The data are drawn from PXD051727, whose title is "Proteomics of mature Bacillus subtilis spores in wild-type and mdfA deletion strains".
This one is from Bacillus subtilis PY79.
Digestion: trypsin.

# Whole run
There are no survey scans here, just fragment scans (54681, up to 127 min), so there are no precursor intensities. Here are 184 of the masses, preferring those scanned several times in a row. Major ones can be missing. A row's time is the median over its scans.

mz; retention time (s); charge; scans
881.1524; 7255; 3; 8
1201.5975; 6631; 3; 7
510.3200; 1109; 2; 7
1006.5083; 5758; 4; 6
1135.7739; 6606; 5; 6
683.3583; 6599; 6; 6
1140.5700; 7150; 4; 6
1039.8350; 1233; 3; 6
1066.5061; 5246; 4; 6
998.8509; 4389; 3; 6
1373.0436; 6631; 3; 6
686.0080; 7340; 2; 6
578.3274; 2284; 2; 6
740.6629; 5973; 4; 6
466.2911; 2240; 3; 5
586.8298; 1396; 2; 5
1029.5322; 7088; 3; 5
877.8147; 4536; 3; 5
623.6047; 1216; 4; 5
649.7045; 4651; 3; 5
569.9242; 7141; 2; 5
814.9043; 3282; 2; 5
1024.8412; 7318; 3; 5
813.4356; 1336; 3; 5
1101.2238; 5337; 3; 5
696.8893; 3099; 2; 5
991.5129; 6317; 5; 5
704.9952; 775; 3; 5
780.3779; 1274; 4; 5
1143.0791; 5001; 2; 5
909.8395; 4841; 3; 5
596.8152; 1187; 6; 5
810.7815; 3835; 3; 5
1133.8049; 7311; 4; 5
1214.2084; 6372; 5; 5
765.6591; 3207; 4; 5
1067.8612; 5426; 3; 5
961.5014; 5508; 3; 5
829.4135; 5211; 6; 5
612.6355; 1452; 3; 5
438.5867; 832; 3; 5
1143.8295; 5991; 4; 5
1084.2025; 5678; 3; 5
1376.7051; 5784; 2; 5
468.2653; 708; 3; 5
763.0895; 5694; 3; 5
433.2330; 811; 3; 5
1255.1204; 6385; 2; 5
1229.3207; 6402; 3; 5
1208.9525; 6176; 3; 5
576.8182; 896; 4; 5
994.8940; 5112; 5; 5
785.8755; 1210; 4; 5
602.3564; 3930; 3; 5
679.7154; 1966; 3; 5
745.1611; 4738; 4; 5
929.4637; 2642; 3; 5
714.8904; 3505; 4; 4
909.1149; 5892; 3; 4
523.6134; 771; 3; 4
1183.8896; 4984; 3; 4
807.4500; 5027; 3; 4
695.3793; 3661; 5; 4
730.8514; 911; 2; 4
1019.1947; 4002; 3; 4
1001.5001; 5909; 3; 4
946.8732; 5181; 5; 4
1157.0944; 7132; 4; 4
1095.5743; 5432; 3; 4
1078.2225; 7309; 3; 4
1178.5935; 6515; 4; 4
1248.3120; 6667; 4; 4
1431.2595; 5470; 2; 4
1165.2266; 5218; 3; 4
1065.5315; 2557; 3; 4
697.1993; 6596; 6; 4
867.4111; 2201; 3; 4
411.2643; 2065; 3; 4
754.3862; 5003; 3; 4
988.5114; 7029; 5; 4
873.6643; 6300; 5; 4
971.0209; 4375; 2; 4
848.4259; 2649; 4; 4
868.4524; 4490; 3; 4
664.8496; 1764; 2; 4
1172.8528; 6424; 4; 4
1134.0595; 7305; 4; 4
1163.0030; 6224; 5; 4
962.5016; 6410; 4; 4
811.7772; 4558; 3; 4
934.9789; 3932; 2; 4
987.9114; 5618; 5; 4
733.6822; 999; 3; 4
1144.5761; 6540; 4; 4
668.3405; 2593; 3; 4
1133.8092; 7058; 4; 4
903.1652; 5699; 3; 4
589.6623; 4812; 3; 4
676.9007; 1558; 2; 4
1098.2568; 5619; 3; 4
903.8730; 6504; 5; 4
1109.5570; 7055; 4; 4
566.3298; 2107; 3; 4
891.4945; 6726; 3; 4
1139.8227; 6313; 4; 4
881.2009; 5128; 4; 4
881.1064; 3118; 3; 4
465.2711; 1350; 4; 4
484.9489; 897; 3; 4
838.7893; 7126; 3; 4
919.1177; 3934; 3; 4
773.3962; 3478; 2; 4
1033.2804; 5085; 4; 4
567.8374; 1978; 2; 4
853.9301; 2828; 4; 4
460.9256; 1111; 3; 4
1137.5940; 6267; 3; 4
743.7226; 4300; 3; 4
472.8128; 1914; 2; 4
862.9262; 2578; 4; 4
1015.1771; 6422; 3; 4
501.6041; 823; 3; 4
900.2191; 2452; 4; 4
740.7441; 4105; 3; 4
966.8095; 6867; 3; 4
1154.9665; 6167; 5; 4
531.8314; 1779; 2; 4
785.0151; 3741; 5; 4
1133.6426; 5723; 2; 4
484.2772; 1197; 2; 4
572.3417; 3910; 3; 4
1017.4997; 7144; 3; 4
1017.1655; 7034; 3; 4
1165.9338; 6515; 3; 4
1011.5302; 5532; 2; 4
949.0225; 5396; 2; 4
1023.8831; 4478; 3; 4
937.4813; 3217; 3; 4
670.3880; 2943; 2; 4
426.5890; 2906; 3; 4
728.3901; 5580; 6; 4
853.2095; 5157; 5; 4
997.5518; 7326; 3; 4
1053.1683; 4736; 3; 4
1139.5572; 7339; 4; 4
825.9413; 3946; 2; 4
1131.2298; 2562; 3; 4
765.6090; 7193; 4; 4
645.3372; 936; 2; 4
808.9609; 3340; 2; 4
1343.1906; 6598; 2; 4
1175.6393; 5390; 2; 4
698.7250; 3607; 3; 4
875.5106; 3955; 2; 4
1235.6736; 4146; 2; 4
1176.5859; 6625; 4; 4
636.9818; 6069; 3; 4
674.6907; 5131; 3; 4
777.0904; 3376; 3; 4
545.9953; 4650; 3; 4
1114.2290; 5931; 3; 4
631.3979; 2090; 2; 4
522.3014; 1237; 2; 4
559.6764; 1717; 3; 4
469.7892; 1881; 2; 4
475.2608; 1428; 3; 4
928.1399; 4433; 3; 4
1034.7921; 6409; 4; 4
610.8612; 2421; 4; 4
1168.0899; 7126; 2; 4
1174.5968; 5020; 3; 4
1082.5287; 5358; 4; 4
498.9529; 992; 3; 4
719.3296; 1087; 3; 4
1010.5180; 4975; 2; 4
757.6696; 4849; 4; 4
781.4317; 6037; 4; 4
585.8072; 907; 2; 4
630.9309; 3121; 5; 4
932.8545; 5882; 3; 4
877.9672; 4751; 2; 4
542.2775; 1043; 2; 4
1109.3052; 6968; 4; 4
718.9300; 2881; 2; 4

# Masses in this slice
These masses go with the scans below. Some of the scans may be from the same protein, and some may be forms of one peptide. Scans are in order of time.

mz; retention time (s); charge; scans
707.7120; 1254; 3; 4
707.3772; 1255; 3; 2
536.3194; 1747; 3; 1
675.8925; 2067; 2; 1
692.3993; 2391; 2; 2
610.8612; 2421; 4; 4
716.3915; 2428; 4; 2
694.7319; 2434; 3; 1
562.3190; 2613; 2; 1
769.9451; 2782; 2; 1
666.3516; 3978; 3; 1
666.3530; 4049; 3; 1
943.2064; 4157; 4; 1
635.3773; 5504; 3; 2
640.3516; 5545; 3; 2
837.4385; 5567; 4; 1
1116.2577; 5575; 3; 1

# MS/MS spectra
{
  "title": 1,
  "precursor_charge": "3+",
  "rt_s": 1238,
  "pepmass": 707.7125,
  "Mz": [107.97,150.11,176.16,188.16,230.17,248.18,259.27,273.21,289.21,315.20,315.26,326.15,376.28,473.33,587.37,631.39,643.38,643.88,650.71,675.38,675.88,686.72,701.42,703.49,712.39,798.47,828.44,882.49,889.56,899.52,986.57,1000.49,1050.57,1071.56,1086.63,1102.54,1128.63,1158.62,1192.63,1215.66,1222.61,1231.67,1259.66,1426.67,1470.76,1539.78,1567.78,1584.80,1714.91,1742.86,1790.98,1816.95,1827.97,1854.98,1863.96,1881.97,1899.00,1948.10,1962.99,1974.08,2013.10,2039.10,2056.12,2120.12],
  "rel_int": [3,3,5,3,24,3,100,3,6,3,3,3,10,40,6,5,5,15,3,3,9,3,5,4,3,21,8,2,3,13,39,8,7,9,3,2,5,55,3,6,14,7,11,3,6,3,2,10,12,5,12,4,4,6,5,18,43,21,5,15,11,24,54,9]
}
Peak identities: 376.28 (y1 +K[TMT6plex]), 473.33 (y2 +P), 587.37 (y3 +N), 701.42 (y4 +N), 798.47 (y5 +P), 899.52 (y6 +T), 1071.56 (y8 +GD), 1050.57 (b5), 1222.61 (b7 +GD), 882.49 (y6-17), 986.57 (b5-64), 1158.62 (b7-64), 1259.66 (b8-64), 1470.76 (b10-64), 1584.80 (b11-64), 289.21 (a1), 230.17 (intact tag)
Peptide candidates:
1. [TMT6plex]-SM[Oxidation]K[TMT6plex]NN[Deamidated]GDTPNNPK[TMT6plex] (highly likely)
2. [TMT6plex]-SM[Oxidation]K[TMT6plex]N[Deamidated]NGDTPNNPK[TMT6plex] (less likely)
From: Alkaline phosphatase 4 (phoA, P19406)

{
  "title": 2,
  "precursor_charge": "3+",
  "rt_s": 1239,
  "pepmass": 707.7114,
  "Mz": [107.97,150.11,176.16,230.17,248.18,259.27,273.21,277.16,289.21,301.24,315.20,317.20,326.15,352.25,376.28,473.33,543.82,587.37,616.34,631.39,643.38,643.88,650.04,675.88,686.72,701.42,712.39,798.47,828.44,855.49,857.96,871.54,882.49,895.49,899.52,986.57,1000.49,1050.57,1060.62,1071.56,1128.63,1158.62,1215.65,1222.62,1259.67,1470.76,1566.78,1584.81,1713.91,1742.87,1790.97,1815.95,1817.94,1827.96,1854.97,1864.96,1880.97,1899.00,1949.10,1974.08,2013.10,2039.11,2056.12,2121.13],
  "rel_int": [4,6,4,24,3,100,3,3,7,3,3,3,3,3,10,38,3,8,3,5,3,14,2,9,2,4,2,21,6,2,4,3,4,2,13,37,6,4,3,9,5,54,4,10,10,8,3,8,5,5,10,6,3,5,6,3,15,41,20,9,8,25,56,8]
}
The same precursor as scan 1 and at about the same time. Shared peaks include that scan's b7, y1, y2, y3, y4, y5, y6 and y8.
Peak identities: 376.28 (y1 +K[TMT6plex]), 473.33 (y2 +P), 587.37 (y3 +N), 701.42 (y4 +N), 798.47 (y5 +P), 899.52 (y6 +T), 1071.56 (y8 +GD), 317.20 (b1 +[TMT6plex]-S), 1050.57 (b5), 1222.62 (b7 +GD), 882.49 (y6-17), 871.54 (b4-64), 986.57 (b5-64), 1158.62 (b7-64), 1259.67 (b8-64), 1470.76 (b10-64), 1584.81 (b11-64), 289.21 (a1), 2121.13 (parent), 230.17 (intact tag)
Peptide candidates:
1. [TMT6plex]-SM[Oxidation]K[TMT6plex]NN[Deamidated]GDTPNNPK[TMT6plex] (highly likely)
2. [TMT6plex]-SM[Oxidation]K[TMT6plex]N[Deamidated]NGDTPNNPK[TMT6plex] (less likely)
Localization is not certain.
From: Alkaline phosphatase 4 (phoA, P19406)

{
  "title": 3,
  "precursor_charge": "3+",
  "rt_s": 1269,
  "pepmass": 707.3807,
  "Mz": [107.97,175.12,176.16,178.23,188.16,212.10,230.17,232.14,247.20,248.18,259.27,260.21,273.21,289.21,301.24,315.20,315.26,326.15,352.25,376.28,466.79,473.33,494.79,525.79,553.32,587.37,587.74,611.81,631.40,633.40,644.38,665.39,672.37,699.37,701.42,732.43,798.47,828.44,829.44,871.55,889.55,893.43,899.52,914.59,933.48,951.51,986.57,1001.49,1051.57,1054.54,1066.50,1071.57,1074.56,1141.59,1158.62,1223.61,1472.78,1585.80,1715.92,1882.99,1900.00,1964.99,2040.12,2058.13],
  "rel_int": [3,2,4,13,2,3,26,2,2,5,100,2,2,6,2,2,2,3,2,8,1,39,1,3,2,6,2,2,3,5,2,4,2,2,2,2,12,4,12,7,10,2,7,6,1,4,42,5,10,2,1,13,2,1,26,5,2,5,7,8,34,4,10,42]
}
Compared with scan 2, this peptide measures about 0.99 Da lighter. Recurring here: that scan's y1, y2, y3, y4, y5, y6 and y8.
Peak identities: 376.28 (y1 +K[TMT6plex]), 473.33 (y2 +P), 587.37 (y3 +N), 701.42 (y4 +N), 798.47 (y5 +P), 899.52 (y6 +T), 1071.57 (y8 +GD), 1054.54 (y8-17), 289.21 (a1), 230.17 (intact tag)
Peptide candidates:
1. [TMT6plex]-SM[Oxidation]K[TMT6plex]NNGDTPNNPK[TMT6plex] (almost certain)
From: Alkaline phosphatase 4 (phoA, P19406)

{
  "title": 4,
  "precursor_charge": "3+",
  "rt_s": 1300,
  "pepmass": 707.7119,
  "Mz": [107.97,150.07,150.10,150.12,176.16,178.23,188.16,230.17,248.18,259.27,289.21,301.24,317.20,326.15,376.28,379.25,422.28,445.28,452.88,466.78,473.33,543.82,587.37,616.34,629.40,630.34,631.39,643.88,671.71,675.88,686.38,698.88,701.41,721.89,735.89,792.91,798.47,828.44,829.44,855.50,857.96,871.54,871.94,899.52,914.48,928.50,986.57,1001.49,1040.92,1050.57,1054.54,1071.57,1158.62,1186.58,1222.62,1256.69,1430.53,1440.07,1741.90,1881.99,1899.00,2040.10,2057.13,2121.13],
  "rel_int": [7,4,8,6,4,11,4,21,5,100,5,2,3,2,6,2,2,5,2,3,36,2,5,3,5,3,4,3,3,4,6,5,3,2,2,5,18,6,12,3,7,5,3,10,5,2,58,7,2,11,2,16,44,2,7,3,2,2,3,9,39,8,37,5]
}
The same precursor as scan 2. The peaks in common include scan 2's b7, y1, y2, y3, y4, y5, y6 and y8.
Peak identities: 376.28 (y1 +K[TMT6plex]), 473.33 (y2 +P), 587.37 (y3 +N), 701.41 (y4 +N), 798.47 (y5 +P), 899.52 (y6 +T), 1071.57 (y8 +GD), 829.44 (y11^2 +K[TMT6plex]NN[Deamidated]), 317.20 (b1 +[TMT6plex]-S), 1050.57 (b5), 1222.62 (b7 +GD), 1054.54 (y8-17), 871.54 (b4-64), 986.57 (b5-64), 1158.62 (b7-64), 289.21 (a1), 686.38 (parent-64^3), 2121.13 (parent), 326.15 (internal-PNN), 230.17 (intact tag)
Peptide candidates:
1. [TMT6plex]-SM[Oxidation]K[TMT6plex]NN[Deamidated]GDTPNNPK[TMT6plex] (almost certain)
From: Alkaline phosphatase 4 (phoA, P19406)

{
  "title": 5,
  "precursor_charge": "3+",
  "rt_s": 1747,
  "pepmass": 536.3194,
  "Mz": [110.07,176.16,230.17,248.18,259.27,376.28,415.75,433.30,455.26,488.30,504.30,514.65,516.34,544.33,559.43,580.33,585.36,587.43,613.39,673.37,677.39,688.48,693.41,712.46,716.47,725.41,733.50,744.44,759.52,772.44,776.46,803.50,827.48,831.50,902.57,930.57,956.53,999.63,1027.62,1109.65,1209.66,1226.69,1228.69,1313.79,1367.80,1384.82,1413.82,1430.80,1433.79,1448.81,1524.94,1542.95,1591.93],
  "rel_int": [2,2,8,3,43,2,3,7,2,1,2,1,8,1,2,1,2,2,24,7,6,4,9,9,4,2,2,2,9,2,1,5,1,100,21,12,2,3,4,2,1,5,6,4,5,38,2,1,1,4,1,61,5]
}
Peak identities: 376.28 (y1 +K[TMT6plex]), 433.30 (y2 +G), 580.33 (y3 +M[Oxidation]), 677.39 (y4 +P), 776.46 (y5 +V), 587.43 (b1 +[TMT6plex]-K[TMT6plex]), 716.47 (b2 +E), 831.50 (b3 +D), 930.57 (b4 +V), 1027.62 (b5 +P), 516.34 (y3-64), 613.39 (y4-64), 712.46 (y5-64), 827.48 (y6-64), 956.53 (y7-64), 559.43 (a1), 688.48 (a2), 803.50 (a3), 902.57 (a4), 999.63 (a5), 230.17 (intact tag)
Peptide candidates:
1. [TMT6plex]-K[TMT6plex]EDVPM[Oxidation]GK[TMT6plex] (almost certain)
From: Uncharacterized protein YurT (yurT, O32161)

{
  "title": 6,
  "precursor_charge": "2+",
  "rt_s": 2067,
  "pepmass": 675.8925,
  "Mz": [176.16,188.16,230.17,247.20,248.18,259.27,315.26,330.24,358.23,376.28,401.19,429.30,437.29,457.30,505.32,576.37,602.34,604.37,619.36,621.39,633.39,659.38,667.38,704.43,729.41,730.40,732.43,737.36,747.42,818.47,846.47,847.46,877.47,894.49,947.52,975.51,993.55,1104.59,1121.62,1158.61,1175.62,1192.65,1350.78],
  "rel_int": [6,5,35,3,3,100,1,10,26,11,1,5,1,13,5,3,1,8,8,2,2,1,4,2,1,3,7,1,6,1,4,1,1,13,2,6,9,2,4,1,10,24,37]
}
Peak identities: 376.28 (y1 +K[TMT6plex]), 505.32 (y2 +E), 619.36 (y3 +N), 747.42 (y4 +Q), 894.49 (y5 +F), 993.55 (y6 +V), 358.23 (b1 +[TMT6plex]-Q), 457.30 (b2 +V), 604.37 (b3 +F), 732.43 (b4 +Q), 846.47 (b5 +N), 975.51 (b6 +E), 602.34 (y3-17), 729.41 (y4-18), 730.40 (y4-17), 877.47 (y5-17), 330.24 (a1), 429.30 (a2), 576.37 (a3), 704.43 (a4), 818.47 (a5), 947.52 (a6), 667.38 (parent-17^2), 1350.78 (parent), 230.17 (intact tag)
Peptide candidates:
1. [TMT6plex]-QVFQNEK[TMT6plex] (almost certain)
From: ATP synthase subunit delta (atpH, P37811)

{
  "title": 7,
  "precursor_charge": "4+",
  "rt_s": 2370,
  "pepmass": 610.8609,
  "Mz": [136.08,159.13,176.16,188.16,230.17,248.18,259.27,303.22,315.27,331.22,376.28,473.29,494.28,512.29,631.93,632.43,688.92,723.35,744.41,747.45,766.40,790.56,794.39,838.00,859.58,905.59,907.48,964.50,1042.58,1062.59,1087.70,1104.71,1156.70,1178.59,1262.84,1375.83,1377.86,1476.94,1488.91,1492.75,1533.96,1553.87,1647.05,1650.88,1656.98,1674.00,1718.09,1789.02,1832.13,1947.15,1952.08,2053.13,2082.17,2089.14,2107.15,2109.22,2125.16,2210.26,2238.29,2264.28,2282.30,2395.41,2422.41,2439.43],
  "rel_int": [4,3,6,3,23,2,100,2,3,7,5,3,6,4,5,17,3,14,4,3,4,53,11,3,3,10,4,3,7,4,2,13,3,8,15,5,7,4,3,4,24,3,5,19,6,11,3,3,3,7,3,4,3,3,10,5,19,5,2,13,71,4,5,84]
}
Peak identities: 376.28 (y1 +K[TMT6plex]), 790.56 (y3 +GK[TMT6plex]), 905.59 (y4 +N[Deamidated]), 1262.84 (y5 +K[TMT6plex]), 631.93 (y5^2), 1377.86 (y6 +D), 1476.94 (y7 +V), 1533.96 (y8 +G), 1647.05 (y9 +I), 1718.09 (y10 +A), 1947.15 (y12 +NN[Deamidated]), 331.22 (b1 +[TMT6plex]-T), 494.28 (b2 +Y), 723.35 (b4 +NN[Deamidated]), 794.39 (b5 +A), 907.48 (b6 +I), 964.50 (b7 +G), 1178.59 (b9 +VD), 1650.88 (b11 +K[TMT6plex]N[Deamidated]), 303.22 (a1), 766.40 (a5), 136.08 (imm. Y), 230.17 (intact tag)
Peptide candidates:
1. [TMT6plex]-TYNN[Deamidated]AIGVDK[TMT6plex]N[Deamidated]GK[TMT6plex]K[TMT6plex] (about even)
2. [TMT6plex]-TYN[Deamidated]NAIGVDK[TMT6plex]N[Deamidated]GK[TMT6plex]K[TMT6plex] (about even)
Localization is not certain.
From: Alkaline phosphatase 4 (phoA, P19406)

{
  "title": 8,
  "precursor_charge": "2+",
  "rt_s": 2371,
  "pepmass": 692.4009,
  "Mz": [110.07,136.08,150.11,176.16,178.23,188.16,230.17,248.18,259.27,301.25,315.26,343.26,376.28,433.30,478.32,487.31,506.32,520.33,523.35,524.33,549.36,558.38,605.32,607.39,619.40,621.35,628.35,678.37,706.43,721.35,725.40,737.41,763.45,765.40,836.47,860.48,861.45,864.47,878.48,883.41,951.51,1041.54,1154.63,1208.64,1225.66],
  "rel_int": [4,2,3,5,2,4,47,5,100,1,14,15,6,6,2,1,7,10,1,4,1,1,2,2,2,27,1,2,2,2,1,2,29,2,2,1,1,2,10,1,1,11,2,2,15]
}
Peak identities: 376.28 (y1 +K[TMT6plex]), 433.30 (y2 +G), 520.33 (y3 +S), 619.40 (y4 +V), 706.43 (y5 +S), 763.45 (y6 +G), 878.48 (y7 +D), 1041.54 (y8 +Y), 343.26 (b1 +[TMT6plex]-I), 506.32 (b2 +Y), 621.35 (b3 +D), 678.37 (b4 +G), 765.40 (b5 +S), 864.47 (b6 +V), 951.51 (b7 +S), 860.48 (y7-18), 861.45 (y7-17), 315.26 (a1), 478.32 (a2), 737.41 (a5), 836.47 (a6), 136.08 (imm. Y), 230.17 (intact tag)
Peptide candidates:
1. [TMT6plex]-IYDGSVSGK[TMT6plex] (almost certain)
From: ATP synthase subunit delta (atpH, P37811)

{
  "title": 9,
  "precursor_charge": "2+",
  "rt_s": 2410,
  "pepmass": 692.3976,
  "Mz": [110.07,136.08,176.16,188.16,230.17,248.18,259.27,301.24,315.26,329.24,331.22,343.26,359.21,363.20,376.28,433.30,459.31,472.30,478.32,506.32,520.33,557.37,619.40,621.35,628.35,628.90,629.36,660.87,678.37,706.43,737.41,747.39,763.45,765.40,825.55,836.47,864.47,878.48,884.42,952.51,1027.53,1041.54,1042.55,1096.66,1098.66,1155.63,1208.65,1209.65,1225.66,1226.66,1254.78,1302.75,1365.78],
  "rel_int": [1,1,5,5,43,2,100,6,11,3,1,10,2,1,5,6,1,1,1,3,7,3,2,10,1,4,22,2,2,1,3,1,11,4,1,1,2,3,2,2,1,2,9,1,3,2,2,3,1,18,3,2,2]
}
The same precursor as scan 8. The peaks in common include that scan's y1, y2, y3, y4, y5, y6, y7 and y8.
Peak identities: 376.28 (y1 +K[TMT6plex]), 433.30 (y2 +G), 520.33 (y3 +S), 619.40 (y4 +V), 706.43 (y5 +S), 763.45 (y6 +G), 878.48 (y7 +D), 1041.54 (y8 +Y), 343.26 (b1 +[TMT6plex]-I), 506.32 (b2 +Y), 621.35 (b3 +D), 678.37 (b4 +G), 765.40 (b5 +S), 864.47 (b6 +V), 747.39 (b5-18), 315.26 (a1), 478.32 (a2), 737.41 (a5), 836.47 (a6), 136.08 (imm. Y), 230.17 (intact tag)
Peptide candidates:
1. [TMT6plex]-IYDGSVSGK[TMT6plex] (almost certain)
From: ATP synthase subunit delta (atpH, P37811)

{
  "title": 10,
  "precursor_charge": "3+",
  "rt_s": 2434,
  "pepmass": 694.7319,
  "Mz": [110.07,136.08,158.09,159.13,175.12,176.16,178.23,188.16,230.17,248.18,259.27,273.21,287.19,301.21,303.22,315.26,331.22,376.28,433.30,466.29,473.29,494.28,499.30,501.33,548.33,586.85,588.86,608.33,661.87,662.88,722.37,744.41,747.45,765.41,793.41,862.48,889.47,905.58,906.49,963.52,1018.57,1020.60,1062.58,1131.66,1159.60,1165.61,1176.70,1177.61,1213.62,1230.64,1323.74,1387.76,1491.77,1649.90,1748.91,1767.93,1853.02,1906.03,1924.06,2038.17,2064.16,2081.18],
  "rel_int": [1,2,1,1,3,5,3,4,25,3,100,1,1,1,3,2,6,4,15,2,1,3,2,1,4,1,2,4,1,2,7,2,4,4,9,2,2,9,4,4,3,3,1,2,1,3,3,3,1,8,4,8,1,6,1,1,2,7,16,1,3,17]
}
Peak identities: 376.28 (y1 +K[TMT6plex]), 433.30 (y2 +G), 548.33 (y3 +N[Deamidated]), 905.58 (y4 +K[TMT6plex]), 1020.60 (y5 +D), 1176.70 (y7 +GV), 588.86 (y7^2), 331.22 (b1 +[TMT6plex]-T), 494.28 (b2 +Y), 608.33 (b3 +N), 722.37 (b4 +N), 793.41 (b5 +A), 906.49 (b6 +I), 963.52 (b7 +G), 1062.58 (b8 +V), 1177.61 (b9 +D), 1649.90 (b11 +K[TMT6plex]N[Deamidated]), 889.47 (b6-17), 1159.60 (b9-18), 303.22 (a1), 466.29 (a2), 765.41 (a5), 136.08 (imm. Y), 230.17 (intact tag)
Peptide candidates:
1. [TMT6plex]-TYNNAIGVDK[TMT6plex]N[Deamidated]GK[TMT6plex] (almost certain)
From: Alkaline phosphatase 4 (phoA, P19406)

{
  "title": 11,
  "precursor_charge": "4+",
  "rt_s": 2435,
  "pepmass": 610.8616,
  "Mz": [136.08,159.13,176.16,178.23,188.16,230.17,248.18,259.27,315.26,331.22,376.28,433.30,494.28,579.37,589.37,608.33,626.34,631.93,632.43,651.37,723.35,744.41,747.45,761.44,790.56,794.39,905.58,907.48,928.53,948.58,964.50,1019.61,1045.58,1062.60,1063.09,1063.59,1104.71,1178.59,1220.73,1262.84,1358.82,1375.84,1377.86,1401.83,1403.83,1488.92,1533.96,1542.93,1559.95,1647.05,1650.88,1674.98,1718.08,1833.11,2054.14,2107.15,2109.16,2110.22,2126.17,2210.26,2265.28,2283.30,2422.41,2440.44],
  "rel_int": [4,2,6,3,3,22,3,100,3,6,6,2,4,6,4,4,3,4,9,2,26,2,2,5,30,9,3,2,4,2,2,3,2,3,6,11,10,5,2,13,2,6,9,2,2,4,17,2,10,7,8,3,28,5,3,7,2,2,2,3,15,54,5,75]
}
Against scan 10, this peptide measures about 358.24 Da heavier. The peaks in common include that scan's b1, b2, b3 and y1.
Peak identities: 376.28 (y1 +K[TMT6plex]), 790.56 (y3 +GK[TMT6plex]), 905.58 (y4 +N[Deamidated]), 1262.84 (y5 +K[TMT6plex]), 631.93 (y5^2), 1377.86 (y6 +D), 1533.96 (y8 +GV), 1647.05 (y9 +I), 1718.08 (y10 +A), 1833.11 (y11 +N[Deamidated]), 2110.22 (y13 +YN), 331.22 (b1 +[TMT6plex]-T), 494.28 (b2 +Y), 608.33 (b3 +N), 723.35 (b4 +N[Deamidated]), 794.39 (b5 +A), 907.48 (b6 +I), 964.50 (b7 +G), 1178.59 (b9 +VD), 1650.88 (b11 +K[TMT6plex]N[Deamidated]), 2440.44 (parent), 136.08 (imm. Y), 230.17 (intact tag)
Peptide candidates:
1. [TMT6plex]-TYNN[Deamidated]AIGVDK[TMT6plex]N[Deamidated]GK[TMT6plex]K[TMT6plex] (almost certain)
From: Alkaline phosphatase 4 (phoA, P19406)

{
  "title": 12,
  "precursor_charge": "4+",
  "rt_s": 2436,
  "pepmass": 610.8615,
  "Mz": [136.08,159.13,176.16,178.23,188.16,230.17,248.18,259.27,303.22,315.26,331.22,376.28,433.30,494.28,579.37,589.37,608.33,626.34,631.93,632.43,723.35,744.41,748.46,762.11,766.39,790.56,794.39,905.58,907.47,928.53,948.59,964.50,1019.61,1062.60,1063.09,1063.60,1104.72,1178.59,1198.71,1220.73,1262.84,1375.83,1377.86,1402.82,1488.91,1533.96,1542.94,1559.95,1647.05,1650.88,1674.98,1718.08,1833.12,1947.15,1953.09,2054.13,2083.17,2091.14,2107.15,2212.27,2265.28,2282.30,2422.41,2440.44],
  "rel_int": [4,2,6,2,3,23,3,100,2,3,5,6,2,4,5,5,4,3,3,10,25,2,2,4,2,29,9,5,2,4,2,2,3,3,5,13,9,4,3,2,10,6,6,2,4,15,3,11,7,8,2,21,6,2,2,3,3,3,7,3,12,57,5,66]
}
Same precursor as scan 11 and at about the same time. Recurring here: scan 11's y4, y5, y5^2, y6, y8, y9, y10 and y11.
Peak identities: 376.28 (y1 +K[TMT6plex]), 790.56 (y3 +GK[TMT6plex]), 905.58 (y4 +N[Deamidated]), 1262.84 (y5 +K[TMT6plex]), 631.93 (y5^2), 1377.86 (y6 +D), 1533.96 (y8 +GV), 1647.05 (y9 +I), 1718.08 (y10 +A), 1833.12 (y11 +N[Deamidated]), 1947.15 (y12 +N), 331.22 (b1 +[TMT6plex]-T), 494.28 (b2 +Y), 608.33 (b3 +N), 723.35 (b4 +N[Deamidated]), 794.39 (b5 +A), 907.47 (b6 +I), 964.50 (b7 +G), 1178.59 (b9 +VD), 1650.88 (b11 +K[TMT6plex]N[Deamidated]), 303.22 (a1), 766.39 (a5), 2440.44 (parent), 136.08 (imm. Y), 230.17 (intact tag)
Peptide candidates:
1. [TMT6plex]-TYNN[Deamidated]AIGVDK[TMT6plex]N[Deamidated]GK[TMT6plex]K[TMT6plex] (almost certain)
From: Alkaline phosphatase 4 (phoA, P19406)

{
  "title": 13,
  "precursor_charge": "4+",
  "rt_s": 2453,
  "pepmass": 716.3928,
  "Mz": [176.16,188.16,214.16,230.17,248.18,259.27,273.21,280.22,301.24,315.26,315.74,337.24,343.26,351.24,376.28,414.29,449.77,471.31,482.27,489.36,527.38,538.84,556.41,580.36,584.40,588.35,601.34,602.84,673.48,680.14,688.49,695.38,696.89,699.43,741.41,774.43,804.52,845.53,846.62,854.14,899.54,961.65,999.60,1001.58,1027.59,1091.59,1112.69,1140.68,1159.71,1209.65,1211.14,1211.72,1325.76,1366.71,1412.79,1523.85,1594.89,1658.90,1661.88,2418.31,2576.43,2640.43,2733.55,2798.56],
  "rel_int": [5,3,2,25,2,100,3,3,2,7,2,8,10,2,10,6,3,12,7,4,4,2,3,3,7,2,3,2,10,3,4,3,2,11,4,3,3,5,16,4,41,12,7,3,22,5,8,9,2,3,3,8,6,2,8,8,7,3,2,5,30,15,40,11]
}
Peak identities: 376.28 (y1 +K[TMT6plex]), 489.36 (y2 +I), 846.62 (y3 +K[TMT6plex]), 961.65 (y4 +D), 538.84 (y5^2 +D), 1658.90 (y10), 351.24 (b2^2 +[TMT6plex]-K[TMT6plex]N), 482.27 (b4^2 +M[Oxidation]D), 1091.59 (b5 +Q), 602.84 (b6^2 +I), 695.38 (b8^2 +AN), 1159.71 (y6-64), 1523.85 (y9-64), 1594.89 (y10-64), 899.54 (b4-64), 1027.59 (b5-64), 1140.68 (b6-64), 1211.72 (b7-64), 1325.76 (b8-64), 1412.79 (b9-64), 673.48 (a2), 230.17 (intact tag)
Peptide candidates:
1. [TMT6plex]-K[TMT6plex]NM[Oxidation]DQIANSYM[Oxidation]DDK[TMT6plex]IK[TMT6plex] (highly likely)
From: Alkaline phosphatase 4 (phoA, P19406)

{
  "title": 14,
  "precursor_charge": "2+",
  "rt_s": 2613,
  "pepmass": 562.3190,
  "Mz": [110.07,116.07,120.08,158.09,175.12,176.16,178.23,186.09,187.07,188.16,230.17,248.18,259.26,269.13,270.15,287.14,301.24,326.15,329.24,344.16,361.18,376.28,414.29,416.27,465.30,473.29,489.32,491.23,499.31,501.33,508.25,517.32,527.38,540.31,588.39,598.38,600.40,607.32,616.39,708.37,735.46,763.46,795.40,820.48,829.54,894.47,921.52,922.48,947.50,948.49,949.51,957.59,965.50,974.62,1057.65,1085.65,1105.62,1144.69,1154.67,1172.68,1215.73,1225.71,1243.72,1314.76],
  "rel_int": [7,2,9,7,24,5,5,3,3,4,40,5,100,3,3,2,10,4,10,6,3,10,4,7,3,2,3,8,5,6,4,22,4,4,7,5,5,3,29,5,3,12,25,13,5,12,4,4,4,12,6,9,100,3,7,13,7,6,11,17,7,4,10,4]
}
Peak identities: 175.12 (y1 +R), 361.18 (y3 +GE), 508.25 (y4 +F), 607.32 (y5 +V), 708.37 (y6 +T), 795.40 (y7 +S), 329.24 (b1 +[TMT6plex]-V), 416.27 (b2 +S), 517.32 (b3 +T), 616.39 (b4 +V), 763.46 (b5 +F), 820.48 (b6 +G), 158.09 (y1-17), 287.14 (y2-17), 344.16 (y3-17), 491.23 (y4-17), 499.31 (b3-18), 598.38 (b4-18), 301.24 (a1), 489.32 (a3), 588.39 (a4), 735.46 (a5), 120.08 (imm. F), 230.17 (intact tag)
Peptide candidates:
1. [TMT6plex]-VSTVFGER (almost certain)
From: Gamma-D-glutamyl-L-lysine dipeptidyl-peptidase (ykfC, O35010)

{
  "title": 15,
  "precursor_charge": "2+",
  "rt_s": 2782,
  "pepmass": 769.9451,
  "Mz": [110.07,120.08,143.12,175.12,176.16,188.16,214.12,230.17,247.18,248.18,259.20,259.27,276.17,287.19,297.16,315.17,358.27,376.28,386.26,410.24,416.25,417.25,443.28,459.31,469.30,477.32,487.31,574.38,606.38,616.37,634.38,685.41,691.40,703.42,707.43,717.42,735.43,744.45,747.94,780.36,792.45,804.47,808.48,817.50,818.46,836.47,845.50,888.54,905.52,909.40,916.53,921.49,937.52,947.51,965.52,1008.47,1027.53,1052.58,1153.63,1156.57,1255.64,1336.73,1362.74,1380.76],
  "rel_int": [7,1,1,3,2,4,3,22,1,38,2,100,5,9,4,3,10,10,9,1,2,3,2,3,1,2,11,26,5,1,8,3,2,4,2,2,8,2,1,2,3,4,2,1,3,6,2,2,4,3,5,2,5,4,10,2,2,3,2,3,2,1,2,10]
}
Peak identities: 376.28 (y1 +K[TMT6plex]), 477.32 (y2 +T), 574.38 (y3 +P), 703.42 (y4 +E), 804.47 (y5 +T), 905.52 (y6 +T), 1052.58 (y7 +F), 1153.63 (y8 +T), 287.19 (b1 +[TMT6plex]-G), 386.26 (b2 +V), 487.31 (b3 +T), 634.38 (b4 +F), 735.43 (b5 +T), 836.47 (b6 +T), 965.52 (b7 +E), 685.41 (y4-18), 469.30 (b3-18), 616.37 (b4-18), 717.42 (b5-18), 818.46 (b6-18), 947.51 (b7-18), 259.20 (a1), 358.27 (a2), 459.31 (a3), 606.38 (a4), 707.43 (a5), 808.48 (a6), 937.52 (a7), 120.08 (imm. F), 230.17 (intact tag)
Peptide candidates:
1. [TMT6plex]-GVTFTTEPTK[TMT6plex] (almost certain)
From: Uncharacterized protein YurT (yurT, O32161)

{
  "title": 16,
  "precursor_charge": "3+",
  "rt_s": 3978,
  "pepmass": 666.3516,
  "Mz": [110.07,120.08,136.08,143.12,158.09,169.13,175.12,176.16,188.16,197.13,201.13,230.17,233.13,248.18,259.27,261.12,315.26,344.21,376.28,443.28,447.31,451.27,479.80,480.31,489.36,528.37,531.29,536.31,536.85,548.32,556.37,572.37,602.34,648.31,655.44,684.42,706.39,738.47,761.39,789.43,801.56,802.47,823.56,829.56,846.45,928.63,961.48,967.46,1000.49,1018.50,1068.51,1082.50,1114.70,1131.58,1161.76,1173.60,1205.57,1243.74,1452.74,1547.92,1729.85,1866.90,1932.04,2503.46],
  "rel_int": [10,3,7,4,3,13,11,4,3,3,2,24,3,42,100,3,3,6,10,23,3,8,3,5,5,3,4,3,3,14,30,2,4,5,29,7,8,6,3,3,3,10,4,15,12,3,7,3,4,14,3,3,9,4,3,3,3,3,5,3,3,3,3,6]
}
Peak identities: 175.12 (y1 +R), 451.27 (y3 +YI), 548.32 (y4 +P), 706.39 (y6 +GT), 1082.50 (y10), 344.21 (b1 +[TMT6plex]-N), 443.28 (b2 +V), 556.37 (b3 +I), 655.44 (b4 +V), 802.47 (b5 +M[Oxidation]), 158.09 (y1-17), 531.29 (y4-17), 789.43 (y7-64), 846.45 (y8-64), 961.48 (y9-64), 1018.50 (y10-64), 1131.58 (y11-64), 738.47 (b5-64), 528.37 (a3), 136.08 (imm. Y), 230.17 (intact tag)
Peptide candidates:
1. [TMT6plex]-NVIVM[Oxidation]IGDGM[Oxidation]GTPYIR (almost certain)
From: Alkaline phosphatase 4 (phoA, P19406)

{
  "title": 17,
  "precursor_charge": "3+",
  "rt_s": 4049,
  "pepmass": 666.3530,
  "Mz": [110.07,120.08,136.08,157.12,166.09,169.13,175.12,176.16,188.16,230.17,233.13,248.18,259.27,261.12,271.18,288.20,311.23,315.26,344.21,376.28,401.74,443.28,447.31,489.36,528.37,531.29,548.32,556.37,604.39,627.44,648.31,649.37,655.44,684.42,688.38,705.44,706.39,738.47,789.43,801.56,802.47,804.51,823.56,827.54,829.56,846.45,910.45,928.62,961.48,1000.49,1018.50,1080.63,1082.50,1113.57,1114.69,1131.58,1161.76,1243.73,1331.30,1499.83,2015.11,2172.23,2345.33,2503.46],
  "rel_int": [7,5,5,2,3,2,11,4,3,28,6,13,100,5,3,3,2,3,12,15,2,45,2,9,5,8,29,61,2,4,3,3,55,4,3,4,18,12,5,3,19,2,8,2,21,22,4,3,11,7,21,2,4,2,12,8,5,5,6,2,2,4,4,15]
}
The same precursor as scan 16. Shared peaks include that scan's b2, b3, b4, b5, y1, y4, y6 and y10.
Peak identities: 175.12 (y1 +R), 288.20 (y2 +I), 548.32 (y4 +PY), 649.37 (y5 +T), 706.39 (y6 +G), 910.45 (y8 +GM[Oxidation]), 1082.50 (y10 +GD), 344.21 (b1 +[TMT6plex]-N), 443.28 (b2 +V), 556.37 (b3 +I), 655.44 (b4 +V), 802.47 (b5 +M[Oxidation]), 271.18 (y2-17), 531.29 (y4-17), 688.38 (y6-18), 789.43 (y7-64), 846.45 (y8-64), 961.48 (y9-64), 1018.50 (y10-64), 1131.58 (y11-64), 738.47 (b5-64), 1080.63 (b9-64), 528.37 (a3), 627.44 (a4), 233.13 (internal-PY-28), 261.12 (internal-PY), 136.08 (imm. Y), 230.17 (intact tag)
Peptide candidates:
1. [TMT6plex]-NVIVM[Oxidation]IGDGM[Oxidation]GTPYIR (almost certain)
From: Alkaline phosphatase 4 (phoA, P19406)

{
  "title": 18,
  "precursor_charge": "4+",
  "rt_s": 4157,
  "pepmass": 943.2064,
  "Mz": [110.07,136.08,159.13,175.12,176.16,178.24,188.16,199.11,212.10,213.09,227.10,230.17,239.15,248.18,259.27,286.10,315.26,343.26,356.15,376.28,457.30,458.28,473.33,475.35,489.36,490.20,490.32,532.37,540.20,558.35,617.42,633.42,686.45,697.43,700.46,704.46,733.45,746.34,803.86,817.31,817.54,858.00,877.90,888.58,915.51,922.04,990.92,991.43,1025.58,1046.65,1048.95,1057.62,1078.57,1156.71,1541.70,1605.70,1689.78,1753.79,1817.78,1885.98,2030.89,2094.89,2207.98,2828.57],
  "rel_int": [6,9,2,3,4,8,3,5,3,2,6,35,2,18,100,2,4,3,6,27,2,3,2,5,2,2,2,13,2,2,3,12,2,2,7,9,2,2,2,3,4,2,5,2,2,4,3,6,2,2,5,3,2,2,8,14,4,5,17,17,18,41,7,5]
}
Peak identities: 376.28 (y1 +K[TMT6plex]), 475.35 (y2 +V), 532.37 (y3 +G), 633.42 (y4 +T), 704.46 (y5 +A), 817.54 (y6 +L), 888.58 (y7 +A), 1046.65 (y9 +GT), 457.30 (b2 +[TMT6plex]-NL), 558.35 (b3 +T), 1605.70 (b12), 1817.78 (b14 +PD), 990.92 (b15^2 +Y), 2094.89 (b16 +N), 2207.98 (b17 +I), 686.45 (y5-18), 1541.70 (b12-64), 1753.79 (b14-64), 2030.89 (b16-64), 490.20 (internal-PDYN), 540.20 (internal-PDDPD), 110.07 (imm. H), 136.08 (imm. Y), 230.17 (intact tag)
Peptide candidates:
1. [TMT6plex]-NLTGM[Oxidation]M[Oxidation]MTHPDDPDYNITDSAAAGTALATGVK[TMT6plex] (less likely)
2. [TMT6plex]-NLTGM[Oxidation]MM[Oxidation]THPDDPDYNITDSAAAGTALATGVK[TMT6plex] (less likely)
3. [TMT6plex]-NLTGMM[Oxidation]M[Oxidation]THPDDPDYNITDSAAAGTALATGVK[TMT6plex] (less likely)
Localization is not certain.
From: Alkaline phosphatase 4 (phoA, P19406)

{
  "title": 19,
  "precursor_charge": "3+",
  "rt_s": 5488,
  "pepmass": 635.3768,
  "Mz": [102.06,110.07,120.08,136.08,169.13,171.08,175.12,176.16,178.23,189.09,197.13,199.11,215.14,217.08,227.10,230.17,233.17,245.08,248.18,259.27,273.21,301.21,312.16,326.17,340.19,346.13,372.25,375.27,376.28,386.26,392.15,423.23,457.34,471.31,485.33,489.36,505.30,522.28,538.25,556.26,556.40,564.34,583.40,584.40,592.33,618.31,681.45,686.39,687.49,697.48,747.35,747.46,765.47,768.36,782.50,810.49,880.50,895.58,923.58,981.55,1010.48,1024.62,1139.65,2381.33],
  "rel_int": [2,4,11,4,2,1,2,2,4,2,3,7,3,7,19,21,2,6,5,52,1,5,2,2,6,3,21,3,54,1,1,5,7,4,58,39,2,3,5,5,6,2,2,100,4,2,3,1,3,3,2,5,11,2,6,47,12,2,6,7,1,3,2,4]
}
Peak identities: 376.28 (y1 +K[TMT6plex]), 489.36 (y2 +I), 765.47 (y4 +EF), 880.50 (y5 +D), 981.55 (y6 +T), 301.21 (b1 +[TMT6plex]-A), 372.25 (b2 +A), 485.33 (b3 +I), 584.40 (b4 +V), 681.45 (b5 +P), 810.49 (b6 +E), 923.58 (b7 +L), 1024.62 (b8 +T), 1139.65 (b9 +D), 747.46 (y4-18), 273.21 (a1), 457.34 (a3), 556.40 (a4), 782.50 (a6), 895.58 (a7), 169.13 (internal-VP-28), 189.09 (internal-TD-28), 197.13 (internal-VP), 199.11 (internal-PE-28), 215.14 (internal-LT), 217.08 (internal-TD), 227.10 (internal-PE), 245.08 (internal-DE), 326.17 (internal-VPE), 340.19 (internal-PEL), 346.13 (internal-TDE), 392.15 (internal-DEF), 556.26 (internal-PELTD), 102.06 (imm. E), 120.08 (imm. F), 230.17 (intact tag)
Peptide candidates:
1. [TMT6plex]-AAIVPELTDEFIK[TMT6plex] (almost certain)
From: ATP synthase subunit delta (atpH, P37811)

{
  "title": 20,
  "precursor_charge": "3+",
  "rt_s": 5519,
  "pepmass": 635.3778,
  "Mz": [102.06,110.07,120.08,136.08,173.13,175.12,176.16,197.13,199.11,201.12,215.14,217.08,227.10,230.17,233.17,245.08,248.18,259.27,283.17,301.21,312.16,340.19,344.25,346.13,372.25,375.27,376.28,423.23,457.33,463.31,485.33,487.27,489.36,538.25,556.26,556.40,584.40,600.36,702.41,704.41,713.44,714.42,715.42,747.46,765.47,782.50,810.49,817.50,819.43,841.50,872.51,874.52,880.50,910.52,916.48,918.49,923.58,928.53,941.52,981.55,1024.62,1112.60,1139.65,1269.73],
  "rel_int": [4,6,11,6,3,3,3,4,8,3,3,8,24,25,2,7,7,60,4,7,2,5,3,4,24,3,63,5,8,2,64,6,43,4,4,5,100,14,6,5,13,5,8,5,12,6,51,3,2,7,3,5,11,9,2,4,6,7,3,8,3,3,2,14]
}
Same precursor as scan 19. The peaks in common include scan 19's b7, b8, b9, y1, y2, y4, y5 and y6.
Peak identities: 376.28 (y1 +K[TMT6plex]), 489.36 (y2 +I), 765.47 (y4 +EF), 880.50 (y5 +D), 981.55 (y6 +T), 301.21 (b1 +[TMT6plex]-A), 372.25 (b2 +A), 485.33 (b3 +I), 584.40 (b4 +V), 810.49 (b6 +PE), 923.58 (b7 +L), 1024.62 (b8 +T), 1139.65 (b9 +D), 747.46 (y4-18), 344.25 (a2), 457.33 (a3), 556.40 (a4), 782.50 (a6), 197.13 (internal-VP), 199.11 (internal-PE-28), 215.14 (internal-LT), 217.08 (internal-TD), 227.10 (internal-PE), 245.08 (internal-DE), 340.19 (internal-PEL), 346.13 (internal-TDE), 556.26 (internal-PELTD), 102.06 (imm. E), 120.08 (imm. F), 230.17 (intact tag)
Peptide candidates:
1. [TMT6plex]-AAIVPELTDEFIK[TMT6plex] (almost certain)
From: ATP synthase subunit delta (atpH, P37811)

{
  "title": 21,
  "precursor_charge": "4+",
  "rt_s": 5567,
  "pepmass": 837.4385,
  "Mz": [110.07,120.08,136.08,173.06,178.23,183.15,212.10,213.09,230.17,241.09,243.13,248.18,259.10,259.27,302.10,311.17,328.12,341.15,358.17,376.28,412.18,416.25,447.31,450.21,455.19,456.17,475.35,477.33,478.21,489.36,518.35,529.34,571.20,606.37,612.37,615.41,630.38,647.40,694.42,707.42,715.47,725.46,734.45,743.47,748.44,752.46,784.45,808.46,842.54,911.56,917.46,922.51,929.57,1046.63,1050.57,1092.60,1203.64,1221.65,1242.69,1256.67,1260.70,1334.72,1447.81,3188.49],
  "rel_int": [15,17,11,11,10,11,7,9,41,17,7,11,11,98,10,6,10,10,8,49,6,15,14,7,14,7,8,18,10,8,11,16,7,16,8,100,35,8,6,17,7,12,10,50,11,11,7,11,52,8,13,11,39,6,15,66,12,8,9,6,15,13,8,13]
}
Peak identities: 376.28 (y1 +K[TMT6plex]), 447.31 (y2 +A), 518.35 (y3 +A), 615.41 (y4 +P), 752.46 (y5 +H), 1092.60 (y8 +PNE), 1221.65 (y9 +E), 1334.72 (y10 +L), 1447.81 (y11 +L), 416.25 (b1 +[TMT6plex]-W), 529.34 (b2 +I), 630.38 (b3 +T), 743.47 (b4 +L), 842.54 (b5 +V), 929.57 (b6 +S), 1256.67 (b9 +PDD), 1203.64 (y9-18), 612.37 (b3-18), 725.46 (b4-18), 911.56 (b6-18), 715.47 (a4), 173.06 (internal-DG), 212.10 (internal-PN), 213.09 (internal-PD), 243.13 (internal-EL), 328.12 (internal-PDD), 341.15 (internal-EPN), 456.17 (internal-PDDQ), 478.21 (internal-PNEH), 571.20 (internal-PDDQD), 110.07 (imm. H), 230.17 (intact tag)
Peptide candidates:
1. [TMT6plex]-WITLVSPDDQDGTELLLEPNEHPAAK[TMT6plex] (highly likely)
From: Uncharacterized protein YurT (yurT, O32161)

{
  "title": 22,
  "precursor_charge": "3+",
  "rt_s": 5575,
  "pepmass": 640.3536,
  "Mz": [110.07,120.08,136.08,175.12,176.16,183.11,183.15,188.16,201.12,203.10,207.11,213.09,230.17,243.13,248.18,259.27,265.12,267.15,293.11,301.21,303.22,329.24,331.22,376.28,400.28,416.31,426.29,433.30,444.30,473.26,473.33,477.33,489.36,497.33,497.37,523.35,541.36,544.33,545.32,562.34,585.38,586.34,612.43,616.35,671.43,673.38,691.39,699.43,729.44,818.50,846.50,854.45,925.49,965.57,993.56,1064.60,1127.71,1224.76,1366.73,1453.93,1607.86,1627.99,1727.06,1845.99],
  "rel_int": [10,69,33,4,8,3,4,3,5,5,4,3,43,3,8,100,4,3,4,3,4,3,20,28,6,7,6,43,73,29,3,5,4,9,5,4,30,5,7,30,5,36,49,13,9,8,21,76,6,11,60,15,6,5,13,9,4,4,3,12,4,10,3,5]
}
Peak identities: 376.28 (y1 +K[TMT6plex]), 433.30 (y2 +G), 562.34 (y3 +E), 691.39 (y4 +E), 854.45 (y5 +Y), 925.49 (y6 +A), 301.21 (b1 +[TMT6plex]-A), 473.26 (b3 +GD), 586.34 (b4 +L), 699.43 (b5 +L), 846.50 (b6 +F), 993.56 (b7 +F), 1064.60 (b8 +A), 544.33 (y3-18), 545.32 (y3-17), 673.38 (y4-18), 671.43 (a5), 818.50 (a6), 965.57 (a7), 265.12 (internal-YE-28), 293.11 (internal-YE), 120.08 (imm. F), 136.08 (imm. Y), 230.17 (intact tag)
Peptide candidates:
1. [TMT6plex]-AGDLLFFAYEEGK[TMT6plex] with an M+1 precursor (almost certain)
From: Gamma-D-glutamyl-L-lysine dipeptidyl-peptidase (ykfC, O35010)

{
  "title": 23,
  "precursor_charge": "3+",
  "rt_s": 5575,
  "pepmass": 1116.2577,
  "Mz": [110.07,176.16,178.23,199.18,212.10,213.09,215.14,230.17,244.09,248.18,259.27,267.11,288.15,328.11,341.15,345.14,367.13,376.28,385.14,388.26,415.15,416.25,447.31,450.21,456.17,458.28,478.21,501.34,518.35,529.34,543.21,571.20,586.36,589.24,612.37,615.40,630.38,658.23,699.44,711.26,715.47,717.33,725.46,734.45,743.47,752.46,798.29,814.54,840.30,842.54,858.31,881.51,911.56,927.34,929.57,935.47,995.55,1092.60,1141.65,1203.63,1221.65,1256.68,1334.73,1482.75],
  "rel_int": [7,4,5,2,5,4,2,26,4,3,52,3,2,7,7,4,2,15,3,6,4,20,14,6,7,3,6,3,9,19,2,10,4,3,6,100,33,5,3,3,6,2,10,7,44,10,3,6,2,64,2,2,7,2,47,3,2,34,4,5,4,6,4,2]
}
The same neutral mass as scan 21, in a different charge state and at about the same time. Recurring here: that scan's y1, y2, y3, y4, y5, y8, y9 and y10.
Peak identities: 376.28 (y1 +K[TMT6plex]), 447.31 (y2 +A), 518.35 (y3 +A), 615.40 (y4 +P), 752.46 (y5 +H), 881.51 (y6 +E), 995.55 (y7 +N), 1092.60 (y8 +P), 1221.65 (y9 +E), 1334.73 (y10 +L), 416.25 (b1 +[TMT6plex]-W), 529.34 (b2 +I), 630.38 (b3 +T), 743.47 (b4 +L), 842.54 (b5 +V), 929.57 (b6 +S), 1141.65 (b8 +PD), 1256.68 (b9 +D), 1203.63 (y9-18), 612.37 (b3-18), 725.46 (b4-18), 911.56 (b6-18), 388.26 (a1), 501.34 (a2), 715.47 (a4), 814.54 (a5), 212.10 (internal-PN), 213.09 (internal-PD), 215.14 (internal-IT), 244.09 (internal-DQ), 267.11 (internal-EH), 328.11 (internal-PDD), 341.15 (internal-EPN), 415.15 (internal-SPDD), 456.17 (internal-PDDQ), 478.21 (internal-PNEH), 571.20 (internal-PDDQD), 110.07 (imm. H), 230.17 (intact tag)
Peptide candidates:
1. [TMT6plex]-WITLVSPDDQDGTELLLEPNEHPAAK[TMT6plex] (almost certain)
From: Uncharacterized protein YurT (yurT, O32161)

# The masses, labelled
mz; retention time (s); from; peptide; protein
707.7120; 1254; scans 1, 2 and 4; [TMT6plex]-SM[Oxidation]K[TMT6plex]NN[Deamidated]GDTPNNPK[TMT6plex]; phoA
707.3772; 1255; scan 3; [TMT6plex]-SM[Oxidation]K[TMT6plex]NNGDTPNNPK[TMT6plex]; phoA
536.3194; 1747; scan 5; [TMT6plex]-K[TMT6plex]EDVPM[Oxidation]GK[TMT6plex]; yurT
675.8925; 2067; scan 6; [TMT6plex]-QVFQNEK[TMT6plex]; atpH
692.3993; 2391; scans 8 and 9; [TMT6plex]-IYDGSVSGK[TMT6plex]; atpH
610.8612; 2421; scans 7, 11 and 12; [TMT6plex]-TYNN[Deamidated]AIGVDK[TMT6plex]N[Deamidated]GK[TMT6plex]K[TMT6plex]; phoA
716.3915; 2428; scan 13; [TMT6plex]-K[TMT6plex]NM[Oxidation]DQIANSYM[Oxidation]DDK[TMT6plex]IK[TMT6plex]; phoA
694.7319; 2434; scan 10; [TMT6plex]-TYNNAIGVDK[TMT6plex]N[Deamidated]GK[TMT6plex]; phoA
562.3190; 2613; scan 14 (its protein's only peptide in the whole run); [TMT6plex]-VSTVFGER; ykfC (rests on one peptide)
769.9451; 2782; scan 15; [TMT6plex]-GVTFTTEPTK[TMT6plex]; yurT
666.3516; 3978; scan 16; [TMT6plex]-NVIVM[Oxidation]IGDGM[Oxidation]GTPYIR; phoA
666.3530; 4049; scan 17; [TMT6plex]-NVIVM[Oxidation]IGDGM[Oxidation]GTPYIR; phoA
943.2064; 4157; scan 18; [TMT6plex]-NLTGM[Oxidation]M[Oxidation]MTHPDDPDYNITDSAAAGTALATGVK[TMT6plex] (site uncertain); phoA
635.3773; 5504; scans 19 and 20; [TMT6plex]-AAIVPELTDEFIK[TMT6plex]; atpH
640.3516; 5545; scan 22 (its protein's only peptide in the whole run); [TMT6plex]-AGDLLFFAYEEGK[TMT6plex] with an M+1 precursor; ykfC (rests on one peptide)
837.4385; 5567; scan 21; [TMT6plex]-WITLVSPDDQDGTELLLEPNEHPAAK[TMT6plex]; yurT
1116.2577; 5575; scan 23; [TMT6plex]-WITLVSPDDQDGTELLLEPNEHPAAK[TMT6plex]; yurT

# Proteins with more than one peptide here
- Scans 1, 2, 3, 4, 7, 10, 11, 12, 13, 16, 17 and 18: 6 peptides of Alkaline phosphatase 4 (phoA, P19406). These scans cover residues 51-66, 70-82, 89-134 and 173-188 of its 461 residues.
- Scans 5, 15, 21 and 23: 3 peptides of Uncharacterized protein YurT (yurT, O32161). These scans cover residues 29-36, 39-64 and 96-105 of its 127 residues.
- Scans 6, 8, 9, 19 and 20: 3 peptides of ATP synthase subunit delta (atpH, P37811). These scans cover residues 36-42, 86-98 and 160-168 of its 181 residues.
- Scans 14 and 22: 2 peptides of Gamma-D-glutamyl-L-lysine dipeptidyl-peptidase (ykfC, O35010). These scans cover residues 149-156 and 236-248 of its 296 residues.